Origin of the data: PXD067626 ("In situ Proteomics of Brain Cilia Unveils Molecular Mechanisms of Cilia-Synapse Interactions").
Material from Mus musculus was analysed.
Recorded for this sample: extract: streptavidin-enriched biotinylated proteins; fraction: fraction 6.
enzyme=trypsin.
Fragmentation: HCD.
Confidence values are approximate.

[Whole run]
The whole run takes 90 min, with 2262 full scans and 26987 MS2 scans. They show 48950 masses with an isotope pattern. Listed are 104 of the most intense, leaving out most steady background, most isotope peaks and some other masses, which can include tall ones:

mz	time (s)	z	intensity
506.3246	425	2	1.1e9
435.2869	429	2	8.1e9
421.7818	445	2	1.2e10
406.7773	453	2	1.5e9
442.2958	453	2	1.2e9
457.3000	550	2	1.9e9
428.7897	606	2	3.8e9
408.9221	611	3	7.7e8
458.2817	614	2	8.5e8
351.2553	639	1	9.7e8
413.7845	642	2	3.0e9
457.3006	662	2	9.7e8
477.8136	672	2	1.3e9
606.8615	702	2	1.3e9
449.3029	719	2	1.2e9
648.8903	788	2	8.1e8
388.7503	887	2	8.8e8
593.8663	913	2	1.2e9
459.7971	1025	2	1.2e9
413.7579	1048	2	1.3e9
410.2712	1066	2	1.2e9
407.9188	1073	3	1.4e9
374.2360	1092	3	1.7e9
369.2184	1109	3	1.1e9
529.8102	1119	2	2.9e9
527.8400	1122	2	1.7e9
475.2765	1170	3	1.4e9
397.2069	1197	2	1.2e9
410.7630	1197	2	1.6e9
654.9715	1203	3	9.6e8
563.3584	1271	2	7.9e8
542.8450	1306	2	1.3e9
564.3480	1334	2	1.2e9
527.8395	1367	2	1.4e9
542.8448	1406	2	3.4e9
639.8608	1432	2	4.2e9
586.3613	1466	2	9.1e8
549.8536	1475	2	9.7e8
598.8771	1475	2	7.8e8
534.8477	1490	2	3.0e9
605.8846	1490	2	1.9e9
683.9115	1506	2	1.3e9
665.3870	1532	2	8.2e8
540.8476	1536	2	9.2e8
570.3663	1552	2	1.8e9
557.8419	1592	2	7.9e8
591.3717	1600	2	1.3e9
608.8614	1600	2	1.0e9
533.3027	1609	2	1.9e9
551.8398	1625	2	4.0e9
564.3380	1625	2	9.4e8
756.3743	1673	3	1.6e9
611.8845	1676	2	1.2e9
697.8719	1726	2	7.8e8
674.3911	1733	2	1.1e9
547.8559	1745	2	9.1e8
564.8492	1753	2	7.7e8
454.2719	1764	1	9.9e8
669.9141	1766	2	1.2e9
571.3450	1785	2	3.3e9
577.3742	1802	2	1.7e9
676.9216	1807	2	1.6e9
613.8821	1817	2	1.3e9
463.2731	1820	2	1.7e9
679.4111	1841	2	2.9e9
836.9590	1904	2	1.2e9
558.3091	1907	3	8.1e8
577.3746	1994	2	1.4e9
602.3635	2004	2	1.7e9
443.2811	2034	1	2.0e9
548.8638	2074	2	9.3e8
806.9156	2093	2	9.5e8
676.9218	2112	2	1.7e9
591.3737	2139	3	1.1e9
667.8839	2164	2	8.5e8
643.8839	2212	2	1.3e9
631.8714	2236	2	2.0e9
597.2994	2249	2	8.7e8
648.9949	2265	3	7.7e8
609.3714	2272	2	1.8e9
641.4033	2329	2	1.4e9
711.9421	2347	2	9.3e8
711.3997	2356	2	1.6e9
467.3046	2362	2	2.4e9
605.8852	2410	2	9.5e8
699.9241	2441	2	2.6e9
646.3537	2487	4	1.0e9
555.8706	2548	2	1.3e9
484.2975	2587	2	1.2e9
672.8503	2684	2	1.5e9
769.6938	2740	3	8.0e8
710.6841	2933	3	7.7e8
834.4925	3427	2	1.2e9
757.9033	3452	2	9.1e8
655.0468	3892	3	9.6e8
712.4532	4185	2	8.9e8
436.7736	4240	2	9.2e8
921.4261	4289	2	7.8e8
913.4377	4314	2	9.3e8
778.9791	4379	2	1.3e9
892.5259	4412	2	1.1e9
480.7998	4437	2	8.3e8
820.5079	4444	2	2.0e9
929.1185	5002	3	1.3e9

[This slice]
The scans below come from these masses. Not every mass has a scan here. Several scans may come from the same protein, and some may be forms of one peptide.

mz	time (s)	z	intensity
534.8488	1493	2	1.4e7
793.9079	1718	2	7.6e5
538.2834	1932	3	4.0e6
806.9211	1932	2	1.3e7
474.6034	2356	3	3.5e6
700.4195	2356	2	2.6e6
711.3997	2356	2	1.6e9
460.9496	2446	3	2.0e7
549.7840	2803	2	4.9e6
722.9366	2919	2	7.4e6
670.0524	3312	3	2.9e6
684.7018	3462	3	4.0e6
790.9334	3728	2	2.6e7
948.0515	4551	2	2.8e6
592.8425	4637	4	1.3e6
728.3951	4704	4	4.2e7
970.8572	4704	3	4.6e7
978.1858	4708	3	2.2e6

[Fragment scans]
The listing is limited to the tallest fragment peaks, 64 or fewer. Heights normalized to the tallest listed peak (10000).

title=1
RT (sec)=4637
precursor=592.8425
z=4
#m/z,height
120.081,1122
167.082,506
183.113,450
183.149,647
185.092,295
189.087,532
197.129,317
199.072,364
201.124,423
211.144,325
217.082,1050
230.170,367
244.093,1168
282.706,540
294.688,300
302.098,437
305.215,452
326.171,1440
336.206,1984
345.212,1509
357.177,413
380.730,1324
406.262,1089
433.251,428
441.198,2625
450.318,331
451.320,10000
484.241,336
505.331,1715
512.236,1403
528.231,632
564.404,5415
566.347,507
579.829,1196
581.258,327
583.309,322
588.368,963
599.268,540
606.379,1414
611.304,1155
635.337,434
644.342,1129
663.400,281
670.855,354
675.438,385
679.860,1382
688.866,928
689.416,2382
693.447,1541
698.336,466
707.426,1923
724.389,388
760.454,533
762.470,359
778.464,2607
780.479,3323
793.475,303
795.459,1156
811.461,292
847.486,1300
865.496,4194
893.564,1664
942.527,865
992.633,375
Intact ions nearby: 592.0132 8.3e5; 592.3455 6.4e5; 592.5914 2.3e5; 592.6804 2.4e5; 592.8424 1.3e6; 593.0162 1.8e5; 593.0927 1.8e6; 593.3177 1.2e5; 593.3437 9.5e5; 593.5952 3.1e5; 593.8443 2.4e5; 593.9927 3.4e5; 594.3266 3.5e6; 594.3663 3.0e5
Peak identities: 451.320 = y1, 564.404 = y2, 282.706 = y2(2+), 693.447 = y3, 780.479 = y4, 893.564 = y5, 992.633 = y6, 406.262 = b1, 505.331 = b2, 606.379 = b3, 707.426 = b4, 778.464 = b5, 865.496 = b6, 675.438 = y3-18, 762.470 = y4-18, 588.368 = b3-18, 689.416 = b4-18, 760.454 = b5-18, 847.486 = b6-18, 167.082 = internal SP-18, 183.113 = internal VT-18, 183.149 = internal PL-28, 185.092 = internal SP, 189.087 = internal SE-28, 199.072 = internal SE-18, 201.124 = internal VT, 211.144 = internal PL, 217.082 = internal SE, 302.098 = internal DDA, 326.171 = internal PLD, 357.177 = internal TASP, 441.198 = internal PLDD, 512.236 = internal PLDDA, 611.304 = internal PLDDAV, 305.215 = cleaved tag
Match: (+304.21)-TVTTASPLDDAVLSELK(+304.21)
Reliability: firm, 99%
From: ATP synthase peripheral stalk subunit OSCP, mitochondrial (Atp5po, Q9DB20)

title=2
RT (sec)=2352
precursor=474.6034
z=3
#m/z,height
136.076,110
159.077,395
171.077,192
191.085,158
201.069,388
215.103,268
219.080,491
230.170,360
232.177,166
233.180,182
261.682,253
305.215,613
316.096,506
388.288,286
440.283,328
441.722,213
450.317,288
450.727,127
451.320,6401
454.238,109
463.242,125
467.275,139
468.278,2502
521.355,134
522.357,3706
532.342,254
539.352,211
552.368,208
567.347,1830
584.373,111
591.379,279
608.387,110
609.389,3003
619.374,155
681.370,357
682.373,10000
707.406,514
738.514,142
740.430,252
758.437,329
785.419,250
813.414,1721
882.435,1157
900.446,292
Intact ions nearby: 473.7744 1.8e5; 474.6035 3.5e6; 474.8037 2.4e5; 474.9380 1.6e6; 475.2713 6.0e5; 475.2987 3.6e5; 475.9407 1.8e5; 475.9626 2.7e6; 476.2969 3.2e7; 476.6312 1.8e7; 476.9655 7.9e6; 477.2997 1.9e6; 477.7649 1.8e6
Peak identities: 451.320 = y1, 522.357 = y2, 261.682 = y2(2+), 609.389 = y3, 740.430 = y4, 468.278 = b1, 567.347 = b2, 682.373 = b3, 813.414 = b4, 900.446 = b5, 591.379 = y3-18, 882.435 = b5-18, 440.283 = a1, 539.352 = a2, 785.419 = a4, 159.077 = internal SA, 191.085 = internal MS-28, 201.069 = internal MS-18, 215.103 = internal VD, 219.080 = internal MS, 136.076 = immonium Y, 305.215 = cleaved tag
Match: (+304.21)-YVDMSAK(+304.21)
Reliability: firm, 99%
From: ATP synthase peripheral stalk subunit OSCP, mitochondrial (Atp5po, Q9DB20)

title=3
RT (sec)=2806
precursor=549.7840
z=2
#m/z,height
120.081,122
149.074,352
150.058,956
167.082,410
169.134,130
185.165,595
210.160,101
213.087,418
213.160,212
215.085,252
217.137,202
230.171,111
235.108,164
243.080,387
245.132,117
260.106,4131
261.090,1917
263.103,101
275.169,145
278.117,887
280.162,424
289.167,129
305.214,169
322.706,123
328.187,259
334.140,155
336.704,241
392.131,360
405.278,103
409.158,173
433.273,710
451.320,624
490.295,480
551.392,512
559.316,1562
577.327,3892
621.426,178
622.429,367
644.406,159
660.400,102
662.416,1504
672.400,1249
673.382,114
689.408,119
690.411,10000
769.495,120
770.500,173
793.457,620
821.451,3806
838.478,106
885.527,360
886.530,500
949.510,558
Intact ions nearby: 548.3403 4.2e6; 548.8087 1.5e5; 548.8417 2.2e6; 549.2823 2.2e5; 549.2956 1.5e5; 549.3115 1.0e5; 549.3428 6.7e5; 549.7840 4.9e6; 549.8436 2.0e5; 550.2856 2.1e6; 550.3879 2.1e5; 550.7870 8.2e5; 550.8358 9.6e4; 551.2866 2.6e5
Peak identities: 150.058 = y1, 278.117 = y2, 409.158 = y3, 433.273 = b1, 490.295 = b2, 577.327 = b3, 690.411 = b4, 821.451 = b5, 949.510 = b6, 260.106 = y2-18, 261.090 = y2-17, 392.131 = y3-17, 559.316 = b3-18, 672.400 = b4-18, 673.382 = b4-17, 405.278 = a1, 662.416 = a4, 793.457 = a5, 217.137 = internal LM-28, 245.132 = internal LM, 305.214 = cleaved tag
Match: (+304.21)-QGSLMQM
Reliability: firm, 99%
From: Ras-specific guanine nucleotide-releasing factor 1 (Rasgrf1, P27671)

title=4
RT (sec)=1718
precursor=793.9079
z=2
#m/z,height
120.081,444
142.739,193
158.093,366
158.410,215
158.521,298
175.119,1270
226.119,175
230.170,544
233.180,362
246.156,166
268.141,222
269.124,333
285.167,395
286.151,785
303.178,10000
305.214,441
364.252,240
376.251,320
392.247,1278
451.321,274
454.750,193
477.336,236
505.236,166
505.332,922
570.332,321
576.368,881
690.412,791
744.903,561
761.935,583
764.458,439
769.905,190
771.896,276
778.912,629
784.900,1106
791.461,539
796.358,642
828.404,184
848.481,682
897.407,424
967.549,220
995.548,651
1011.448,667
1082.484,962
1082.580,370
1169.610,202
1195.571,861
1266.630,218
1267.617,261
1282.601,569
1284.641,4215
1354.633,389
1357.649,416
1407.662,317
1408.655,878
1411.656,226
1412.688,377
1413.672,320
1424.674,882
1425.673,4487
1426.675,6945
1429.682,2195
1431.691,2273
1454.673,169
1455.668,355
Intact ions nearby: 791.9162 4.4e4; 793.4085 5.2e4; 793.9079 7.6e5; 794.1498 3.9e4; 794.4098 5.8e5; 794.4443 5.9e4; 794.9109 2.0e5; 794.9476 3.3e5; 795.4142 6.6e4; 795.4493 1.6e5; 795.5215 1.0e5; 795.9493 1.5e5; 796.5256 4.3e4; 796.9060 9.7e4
Peak identities: 175.119 = y1, 303.178 = y2, 505.236 = y4, 796.358 = y7, 897.407 = y8, 1011.448 = y9, 1082.484 = y10, 1195.571 = y11, 392.247 = b1, 505.332 = b2, 576.368 = b3, 690.412 = b4, 791.461 = b5, 848.481 = b6, 995.548 = b7, 1082.580 = b8, 1169.610 = b9, 1284.641 = b10, 1412.688 = b11, 158.093 = y1-17, 285.167 = y2-18, 286.151 = y2-17, 1266.630 = b10-18, 1267.617 = b10-17, 364.252 = a1, 477.336 = a2, 967.549 = a7, 784.900 = precursor-18(2+), 120.081 = immonium F, 305.214 = cleaved tag
Match: (+304.21)-SLANTGFSSDQR
Reliability: firm, 99%
From: Ras-specific guanine nucleotide-releasing factor 1 (Rasgrf1, P27671)

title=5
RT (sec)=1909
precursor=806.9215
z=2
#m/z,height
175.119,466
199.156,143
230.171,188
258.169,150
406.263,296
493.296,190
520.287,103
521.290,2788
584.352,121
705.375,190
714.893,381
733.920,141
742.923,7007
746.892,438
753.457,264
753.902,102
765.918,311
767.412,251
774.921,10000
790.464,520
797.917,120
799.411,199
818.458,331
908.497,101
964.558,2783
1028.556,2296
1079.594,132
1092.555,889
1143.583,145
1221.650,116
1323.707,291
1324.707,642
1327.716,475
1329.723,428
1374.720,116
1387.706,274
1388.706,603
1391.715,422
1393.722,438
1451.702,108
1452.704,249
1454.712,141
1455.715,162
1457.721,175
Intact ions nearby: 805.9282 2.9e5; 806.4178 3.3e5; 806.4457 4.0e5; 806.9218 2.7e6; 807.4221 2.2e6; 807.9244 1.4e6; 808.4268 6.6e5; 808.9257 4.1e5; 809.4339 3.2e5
Peak identities: 175.119 = y1, 1092.555 = y10, 406.263 = b1, 521.290 = b2, 705.375 = b4, 818.458 = b5, 584.352 = y6-64, 1028.556 = y10-64, 1143.583 = y11-64, 1374.720 = b11-64, 493.296 = a2, 790.464 = a5, 774.921 = precursor-64(2+), 797.917 = precursor-18(2+)
Match: (+304.21)-TDPSIM(+15.99)GGM(+15.99)IVR
Reliability: good, 90%
From: ATP synthase peripheral stalk subunit OSCP, mitochondrial (Atp5po, Q9DB20)

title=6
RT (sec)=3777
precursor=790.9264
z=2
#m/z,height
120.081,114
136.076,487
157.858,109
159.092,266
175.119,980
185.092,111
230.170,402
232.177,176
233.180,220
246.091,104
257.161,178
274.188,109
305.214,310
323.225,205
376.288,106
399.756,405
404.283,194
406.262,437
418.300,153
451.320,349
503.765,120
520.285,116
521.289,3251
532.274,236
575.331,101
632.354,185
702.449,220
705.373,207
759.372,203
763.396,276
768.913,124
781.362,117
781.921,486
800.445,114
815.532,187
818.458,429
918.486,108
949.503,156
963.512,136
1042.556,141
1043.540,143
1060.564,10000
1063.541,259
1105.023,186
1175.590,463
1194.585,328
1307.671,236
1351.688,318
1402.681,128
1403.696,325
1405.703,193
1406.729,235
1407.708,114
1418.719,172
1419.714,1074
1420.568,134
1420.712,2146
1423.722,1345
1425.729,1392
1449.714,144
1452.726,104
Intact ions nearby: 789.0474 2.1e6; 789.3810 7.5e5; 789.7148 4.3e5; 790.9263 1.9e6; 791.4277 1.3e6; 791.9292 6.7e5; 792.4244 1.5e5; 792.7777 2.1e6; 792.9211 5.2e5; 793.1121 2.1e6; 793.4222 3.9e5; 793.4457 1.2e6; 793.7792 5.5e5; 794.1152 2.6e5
Compared with scan 5, this peptide measures about 31.99 Da lighter. Shared peaks include scan 5's b1, b2, b4, b5 and y1. Moved by the same mass: scan 5's y10 to 1060.564.
Peak identities: 175.119 = y1, 274.188 = y2, 575.331 = y5, 632.354 = y6, 763.396 = y7, 963.512 = y9, 1060.564 = y10, 1175.590 = y11, 406.262 = b1, 521.289 = b2, 705.373 = b4, 818.458 = b5, 949.503 = b6, 1063.541 = b8, 1194.585 = b9, 1307.671 = b10, 1406.729 = b11, 257.161 = y2-17, 1042.556 = y10-18, 1043.540 = y10-17, 800.445 = b5-18, 781.921 = precursor-18(2+), 185.092 = internal PS, 246.091 = internal MGG, 305.214 = cleaved tag
Match: (+304.21)-TDPSIMGGMIVR
Reliability: firm, 99%
From: ATP synthase peripheral stalk subunit OSCP, mitochondrial (Atp5po, Q9DB20)

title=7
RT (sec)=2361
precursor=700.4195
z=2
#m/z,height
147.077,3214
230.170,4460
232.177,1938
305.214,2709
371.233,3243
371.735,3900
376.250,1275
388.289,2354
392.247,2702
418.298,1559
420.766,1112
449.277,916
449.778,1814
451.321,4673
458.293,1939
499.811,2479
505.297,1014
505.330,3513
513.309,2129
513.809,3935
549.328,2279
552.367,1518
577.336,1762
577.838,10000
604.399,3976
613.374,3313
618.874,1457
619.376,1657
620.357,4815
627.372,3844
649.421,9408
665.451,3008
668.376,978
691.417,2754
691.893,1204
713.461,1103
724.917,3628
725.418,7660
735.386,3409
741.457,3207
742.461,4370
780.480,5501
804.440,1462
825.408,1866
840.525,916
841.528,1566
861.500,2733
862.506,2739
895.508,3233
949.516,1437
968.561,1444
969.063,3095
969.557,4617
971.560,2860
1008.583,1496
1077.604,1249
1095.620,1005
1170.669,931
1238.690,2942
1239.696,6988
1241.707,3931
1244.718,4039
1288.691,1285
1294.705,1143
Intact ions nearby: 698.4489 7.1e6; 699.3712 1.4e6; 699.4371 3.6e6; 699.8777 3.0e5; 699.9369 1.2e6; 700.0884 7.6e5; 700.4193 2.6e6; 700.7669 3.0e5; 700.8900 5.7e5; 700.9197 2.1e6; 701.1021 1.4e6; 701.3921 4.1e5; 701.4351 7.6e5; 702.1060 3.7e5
Peak identities: 451.321 = y1, 552.367 = y2, 665.451 = y3, 780.480 = y4, 895.508 = y5, 1008.583 = y6, 392.247 = b1, 505.330 = b2, 620.357 = b3, 735.386 = b4, 949.516 = b6, 691.417 = precursor-18(2+), 305.214 = cleaved tag
Match: (+304.21)-SLN(+0.98)DITK(+304.21)
Reliability: firm, 99%
From: ATP synthase peripheral stalk subunit OSCP, mitochondrial (Atp5po, Q9DB20)

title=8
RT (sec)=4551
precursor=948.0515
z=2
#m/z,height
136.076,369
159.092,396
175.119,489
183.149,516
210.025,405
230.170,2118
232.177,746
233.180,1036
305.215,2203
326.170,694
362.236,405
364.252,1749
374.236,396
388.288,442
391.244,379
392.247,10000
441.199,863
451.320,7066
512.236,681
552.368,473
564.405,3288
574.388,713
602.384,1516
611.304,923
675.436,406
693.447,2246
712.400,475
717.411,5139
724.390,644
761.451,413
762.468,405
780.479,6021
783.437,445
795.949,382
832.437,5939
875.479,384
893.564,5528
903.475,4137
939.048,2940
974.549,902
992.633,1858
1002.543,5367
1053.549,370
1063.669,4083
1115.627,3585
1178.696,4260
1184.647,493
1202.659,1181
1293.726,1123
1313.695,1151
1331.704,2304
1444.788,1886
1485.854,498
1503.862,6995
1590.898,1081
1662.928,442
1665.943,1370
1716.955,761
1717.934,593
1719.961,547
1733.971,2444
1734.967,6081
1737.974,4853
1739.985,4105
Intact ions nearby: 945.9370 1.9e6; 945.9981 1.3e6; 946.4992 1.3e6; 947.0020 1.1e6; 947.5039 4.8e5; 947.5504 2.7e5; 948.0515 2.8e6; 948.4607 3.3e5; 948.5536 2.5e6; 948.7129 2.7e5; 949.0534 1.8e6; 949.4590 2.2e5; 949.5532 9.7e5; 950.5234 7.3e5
Against scan 1, the neutral mass is about 473.25 Da lighter. Shared peaks include that scan's y1, y2, y3, y4, y5 and y6. Moved by the same mass: scan 1's b6 to 392.247 (b1 here).
Peak identities: 451.320 = y1, 564.405 = y2, 693.447 = y3, 780.479 = y4, 893.564 = y5, 992.633 = y6, 1063.669 = y7, 1178.696 = y8, 1293.726 = y9, 1503.862 = y11, 392.247 = b1, 602.384 = b3, 717.411 = b4, 832.437 = b5, 903.475 = b6, 1002.543 = b7, 1115.627 = b8, 1202.659 = b9, 1331.704 = b10, 1444.788 = b11, 675.436 = y3-18, 762.468 = y4-18, 1485.854 = y11-18, 1184.647 = b9-18, 1313.695 = b10-18, 364.252 = a1, 574.388 = a3, 875.479 = a6, 974.549 = a7, 939.048 = precursor-18(2+), 326.170 = internal PLD, 441.199 = internal PLDD, 512.236 = internal PLDDA, 611.304 = internal PLDDAV, 305.215 = cleaved tag
Match: (+304.21)-SPLDDAVLSELK(+304.21)
Reliability: firm, 99%
From: ATP synthase peripheral stalk subunit OSCP, mitochondrial (Atp5po, Q9DB20)

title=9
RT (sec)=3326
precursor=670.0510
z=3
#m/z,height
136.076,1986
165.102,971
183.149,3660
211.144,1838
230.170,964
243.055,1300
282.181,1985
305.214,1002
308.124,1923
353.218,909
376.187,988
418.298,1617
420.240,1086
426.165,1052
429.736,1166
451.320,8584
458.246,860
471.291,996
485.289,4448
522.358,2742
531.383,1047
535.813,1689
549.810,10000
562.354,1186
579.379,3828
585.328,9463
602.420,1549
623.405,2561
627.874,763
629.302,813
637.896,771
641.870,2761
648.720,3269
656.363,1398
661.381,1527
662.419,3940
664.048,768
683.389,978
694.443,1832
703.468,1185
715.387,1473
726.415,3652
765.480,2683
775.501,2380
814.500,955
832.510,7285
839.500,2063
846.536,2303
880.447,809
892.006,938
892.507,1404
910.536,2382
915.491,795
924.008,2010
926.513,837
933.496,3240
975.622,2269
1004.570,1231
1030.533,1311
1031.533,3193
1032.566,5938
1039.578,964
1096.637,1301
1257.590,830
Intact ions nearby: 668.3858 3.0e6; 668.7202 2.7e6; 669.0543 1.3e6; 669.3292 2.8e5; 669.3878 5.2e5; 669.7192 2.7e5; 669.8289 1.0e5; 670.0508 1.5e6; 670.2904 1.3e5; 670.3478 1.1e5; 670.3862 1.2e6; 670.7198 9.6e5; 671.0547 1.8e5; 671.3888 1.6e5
Peak identities: 451.320 = y1, 579.379 = y2, 726.415 = y3, 839.500 = y4, 910.536 = y5, 1039.578 = y6, 418.298 = b1, 531.383 = b2, 602.420 = b3, 703.468 = b4, 832.510 = b5, 485.289 = b6(2+), 549.810 = b7(2+), 585.328 = b8(2+), 641.870 = b9(2+), 715.387 = b10(2+), 562.354 = y2-17, 662.419 = y3-64, 775.501 = y4-64, 846.536 = y5-64, 814.500 = b5-18, 648.720 = precursor-64(3+), 664.048 = precursor-18(3+), 1004.570 = precursor(2+), 305.214 = cleaved tag
Match: (+304.21)-ILATEHEALM(+15.99)QK(+304.21)
Reliability: firm, 99%
From: Ras-specific guanine nucleotide-releasing factor 1 (Rasgrf1, P27671)

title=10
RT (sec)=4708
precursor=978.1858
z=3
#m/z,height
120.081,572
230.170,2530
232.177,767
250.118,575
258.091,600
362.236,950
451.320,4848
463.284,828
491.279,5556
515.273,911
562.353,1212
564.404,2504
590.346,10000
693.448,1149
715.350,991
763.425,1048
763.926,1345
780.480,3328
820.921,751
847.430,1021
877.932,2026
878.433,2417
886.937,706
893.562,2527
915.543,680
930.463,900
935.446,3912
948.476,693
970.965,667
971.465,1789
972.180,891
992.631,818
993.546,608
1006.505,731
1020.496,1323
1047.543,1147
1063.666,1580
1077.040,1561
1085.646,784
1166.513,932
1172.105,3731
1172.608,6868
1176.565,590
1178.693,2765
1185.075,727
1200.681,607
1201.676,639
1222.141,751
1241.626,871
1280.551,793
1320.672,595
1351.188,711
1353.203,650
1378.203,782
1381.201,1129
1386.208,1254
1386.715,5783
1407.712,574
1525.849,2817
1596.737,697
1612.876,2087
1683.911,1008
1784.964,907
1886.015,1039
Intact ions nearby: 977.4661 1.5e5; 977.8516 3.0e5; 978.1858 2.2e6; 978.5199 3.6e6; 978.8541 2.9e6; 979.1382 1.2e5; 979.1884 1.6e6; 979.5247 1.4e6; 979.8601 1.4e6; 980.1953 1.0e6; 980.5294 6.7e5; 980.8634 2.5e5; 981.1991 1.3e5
Against scan 1, this peptide measures about 564.19 Da heavier. Shared peaks include that scan's y1, y2, y3, y4, y5 and y6.
Peak identities: 451.320 = y1, 564.404 = y2, 693.448 = y3, 780.480 = y4, 893.562 = y5, 992.631 = y6, 1063.666 = y7, 1178.693 = y8, 1525.849 = y11, 763.425 = y11(2+), 1612.876 = y12, 1683.911 = y13, 1784.964 = y14, 1886.015 = y15, 1172.105 = y19(2+), 362.236 = b1, 491.279 = b2, 590.346 = b3, 847.430 = b5, 948.476 = b6, 1047.543 = b7, 1320.672 = b10, 1407.712 = b11, 930.463 = b6-18, 463.284 = a2, 562.353 = a3, 972.180 = precursor-18(3+), 258.091 = internal PC(+57.02), 763.926 = y11(2+) M+1, 1172.608 = y19(2+) M+1
Match: (+304.21)-GEVPC(+57.02)TVTTASPLDDAVLSELK(+304.21) plus a sodium ion in place of a proton (+21.982 Da), site not determined
Reliability: good, 90%
From: ATP synthase peripheral stalk subunit OSCP, mitochondrial (Atp5po, Q9DB20)

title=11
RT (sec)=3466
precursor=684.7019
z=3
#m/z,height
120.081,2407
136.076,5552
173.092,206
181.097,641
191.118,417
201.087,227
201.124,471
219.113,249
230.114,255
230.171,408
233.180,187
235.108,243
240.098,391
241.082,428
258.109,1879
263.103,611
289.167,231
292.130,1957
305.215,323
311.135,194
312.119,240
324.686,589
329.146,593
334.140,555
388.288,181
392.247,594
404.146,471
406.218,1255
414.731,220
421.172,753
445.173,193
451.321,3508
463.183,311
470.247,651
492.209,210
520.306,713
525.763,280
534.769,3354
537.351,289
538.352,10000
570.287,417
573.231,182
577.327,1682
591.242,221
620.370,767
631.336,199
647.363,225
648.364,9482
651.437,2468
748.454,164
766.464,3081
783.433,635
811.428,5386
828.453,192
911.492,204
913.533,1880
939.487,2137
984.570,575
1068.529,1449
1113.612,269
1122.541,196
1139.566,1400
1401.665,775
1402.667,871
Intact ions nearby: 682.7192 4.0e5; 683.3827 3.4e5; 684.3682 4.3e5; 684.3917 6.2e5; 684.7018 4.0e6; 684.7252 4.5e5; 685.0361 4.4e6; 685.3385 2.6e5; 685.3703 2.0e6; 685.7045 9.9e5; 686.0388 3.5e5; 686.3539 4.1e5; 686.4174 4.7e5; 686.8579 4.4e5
Peak identities: 451.321 = y1, 538.352 = y2, 651.437 = y3, 766.464 = y4, 913.533 = y5, 984.570 = y6, 1113.612 = y7, 392.247 = b1, 520.306 = b2, 577.327 = b3, 648.364 = b4, 811.428 = b5, 939.487 = b6, 1068.529 = b7, 1139.566 = b8, 1401.665 = b10, 748.454 = y4-18, 631.336 = b4-17, 1122.541 = b8-17, 620.370 = a4, 783.433 = a5, 911.492 = a6, 173.092 = internal EA-28, 191.118 = internal AF-28, 201.087 = internal EA, 201.124 = internal IS, 219.113 = internal AF, 230.114 = internal QE-28, 235.108 = internal AY, 240.098 = internal QE-18, 258.109 = internal QE, 263.103 = internal FD, 292.130 = internal YQ, 311.135 = internal QEA-18, 329.146 = internal QEA, 334.140 = internal AFD, 421.172 = internal YQE, 463.183 = internal EAFD, 492.209 = internal AYQE, 120.081 = immonium F, 136.076 = immonium Y, 305.215 = cleaved tag, 1402.667 = b10 M+1
Match: (+304.21)-SQGAYQEAFDISK(+304.21)
Reliability: firm, 99%
From: 14-3-3 protein theta (Ywhaq, P68254)

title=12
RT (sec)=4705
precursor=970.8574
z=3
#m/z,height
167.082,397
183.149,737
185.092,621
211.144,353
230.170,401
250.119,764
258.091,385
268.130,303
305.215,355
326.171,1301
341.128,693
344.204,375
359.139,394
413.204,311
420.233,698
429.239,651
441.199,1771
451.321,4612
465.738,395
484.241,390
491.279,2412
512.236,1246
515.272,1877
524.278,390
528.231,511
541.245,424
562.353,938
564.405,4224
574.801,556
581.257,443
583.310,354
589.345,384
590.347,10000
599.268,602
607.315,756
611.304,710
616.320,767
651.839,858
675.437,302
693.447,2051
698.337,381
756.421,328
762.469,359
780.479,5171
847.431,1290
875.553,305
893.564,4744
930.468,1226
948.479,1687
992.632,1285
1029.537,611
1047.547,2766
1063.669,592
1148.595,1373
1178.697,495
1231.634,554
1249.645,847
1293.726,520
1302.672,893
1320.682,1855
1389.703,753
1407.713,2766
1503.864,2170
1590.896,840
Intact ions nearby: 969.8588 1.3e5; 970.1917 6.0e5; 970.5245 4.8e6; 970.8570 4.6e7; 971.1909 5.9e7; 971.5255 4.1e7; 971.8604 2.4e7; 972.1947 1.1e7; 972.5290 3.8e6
Relative to scan 10, the neutral mass is about 21.99 Da lighter. Shared peaks include that scan's y1, y2, y3, y4, y5, y6, y7 and y8. Moved by the same mass: scan 10's y11 to 1503.864, y12 to 1590.896.
Peak identities: 451.321 = y1, 564.405 = y2, 693.447 = y3, 780.479 = y4, 893.564 = y5, 992.632 = y6, 1063.669 = y7, 1178.697 = y8, 1293.726 = y9, 1503.864 = y11, 1590.896 = y12, 491.279 = b2, 590.347 = b3, 847.431 = b5, 948.479 = b6, 1047.547 = b7, 1148.595 = b8, 1249.645 = b9, 1320.682 = b10, 1407.713 = b11, 675.437 = y3-18, 762.469 = y4-18, 875.553 = y5-18, 930.468 = b6-18, 1029.537 = b7-18, 1231.634 = b9-18, 1302.672 = b10-18, 1389.703 = b11-18, 562.353 = a3, 167.082 = internal SP-18, 183.149 = internal PL-28, 185.092 = internal SP, 211.144 = internal PL, 258.091 = internal PC(+57.02), 326.171 = internal EVP, 341.128 = internal PC(+57.02)T-18, 359.139 = internal PC(+57.02)T, 413.204 = internal SPLD, 441.199 = internal PLDD, 512.236 = internal PLDDA, 611.304 = internal PLDDAV, 305.215 = cleaved tag
Match: (+304.21)-GEVPC(+57.02)TVTTASPLDDAVLSELK(+304.21)
Reliability: firm, 99%
From: ATP synthase peripheral stalk subunit OSCP, mitochondrial (Atp5po, Q9DB20)

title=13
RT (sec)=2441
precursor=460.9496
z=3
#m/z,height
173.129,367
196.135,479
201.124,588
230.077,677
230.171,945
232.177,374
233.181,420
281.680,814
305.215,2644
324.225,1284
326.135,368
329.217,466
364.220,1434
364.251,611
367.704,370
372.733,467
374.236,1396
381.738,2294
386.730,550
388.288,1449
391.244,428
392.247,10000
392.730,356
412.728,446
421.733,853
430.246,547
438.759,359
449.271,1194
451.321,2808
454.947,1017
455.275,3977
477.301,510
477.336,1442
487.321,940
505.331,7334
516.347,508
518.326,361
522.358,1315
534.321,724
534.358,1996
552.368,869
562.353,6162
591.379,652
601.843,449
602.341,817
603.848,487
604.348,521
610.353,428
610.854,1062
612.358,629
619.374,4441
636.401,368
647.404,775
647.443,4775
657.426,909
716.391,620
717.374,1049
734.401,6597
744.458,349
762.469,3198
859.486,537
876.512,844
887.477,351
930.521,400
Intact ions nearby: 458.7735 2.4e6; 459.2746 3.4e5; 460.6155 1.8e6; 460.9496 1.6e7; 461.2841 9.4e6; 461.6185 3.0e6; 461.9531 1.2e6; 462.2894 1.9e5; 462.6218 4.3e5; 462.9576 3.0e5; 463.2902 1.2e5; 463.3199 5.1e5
Compared with scan 7, this peptide measures about 19.00 Da lighter. Shared peaks include scan 7's b1, b2 and y1. Moved by the same mass: that scan's b6 to 930.521, y5 to 876.512.
Peak identities: 451.321 = y1, 534.358 = y2, 647.443 = y3, 324.225 = y3(2+), 762.469 = y4, 381.738 = y4(2+), 876.512 = y5, 438.759 = y5(2+), 392.247 = b1, 505.331 = b2, 619.374 = b3, 734.401 = b4, 930.521 = b6, 516.347 = y2-18, 744.458 = y4-18, 372.733 = y4-18(2+), 859.486 = y5-17, 430.246 = y5-17(2+), 487.321 = b2-18, 716.391 = b4-18, 717.374 = b4-17, 364.251 = a1, 477.336 = a2, 591.379 = a3, 454.947 = precursor-18(3+), 455.275 = precursor-17(3+), 230.077 = internal ND, 305.215 = cleaved tag
Match: (+304.21)-SLNDIT(-18.01)K(+304.21)
Reliability: good, 90%
From: ATP synthase peripheral stalk subunit OSCP, mitochondrial (Atp5po, Q9DB20)

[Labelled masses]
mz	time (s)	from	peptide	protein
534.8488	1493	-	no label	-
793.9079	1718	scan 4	(+304.21)-SLANTGFSSDQR	Rasgrf1
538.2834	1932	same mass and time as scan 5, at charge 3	(+304.21)-TDPSIM(+15.99)GGM(+15.99)IVR	Atp5po
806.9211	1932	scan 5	(+304.21)-TDPSIM(+15.99)GGM(+15.99)IVR	Atp5po
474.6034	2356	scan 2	(+304.21)-YVDMSAK(+304.21)	Atp5po
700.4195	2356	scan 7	(+304.21)-SLN(+0.98)DITK(+304.21)	Atp5po
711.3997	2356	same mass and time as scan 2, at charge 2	(+304.21)-YVDMSAK(+304.21)	Atp5po
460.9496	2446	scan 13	(+304.21)-SLNDIT(-18.01)K(+304.21)	Atp5po
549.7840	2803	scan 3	(+304.21)-QGSLMQM	Rasgrf1
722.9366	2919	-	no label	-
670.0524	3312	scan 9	(+304.21)-ILATEHEALM(+15.99)QK(+304.21)	Rasgrf1
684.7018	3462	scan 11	(+304.21)-SQGAYQEAFDISK(+304.21)	Ywhaq
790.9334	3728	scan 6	(+304.21)-TDPSIMGGMIVR	Atp5po
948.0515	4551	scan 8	(+304.21)-SPLDDAVLSELK(+304.21)	Atp5po
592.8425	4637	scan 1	(+304.21)-TVTTASPLDDAVLSELK(+304.21)	Atp5po
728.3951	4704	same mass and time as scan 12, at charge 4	(+304.21)-GEVPC(+57.02)TVTTASPLDDAVLSELK(+304.21)	Atp5po
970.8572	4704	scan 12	(+304.21)-GEVPC(+57.02)TVTTASPLDDAVLSELK(+304.21)	Atp5po
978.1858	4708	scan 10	(+304.21)-GEVPC(+57.02)TVTTASPLDDAVLSELK(+304.21) with a sodium ion in place of a proton (+21.982 Da) (unlocalised)	Atp5po

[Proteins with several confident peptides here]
- Scans 1, 2, 5, 6, 7, 8, 10, 12 and 13: 6 peptides of ATP synthase peripheral stalk subunit OSCP, mitochondrial (Atp5po, Q9DB20). These scans cover residues 91-97, 137-158, 177-188 and 193-199 of its 213 residues.
- Scans 3, 4 and 9: 3 peptides of Ras-specific guanine nucleotide-releasing factor 1 (Rasgrf1, P27671). These scans cover residues 132-143, 464-470 and 916-927 of its 1262 residues.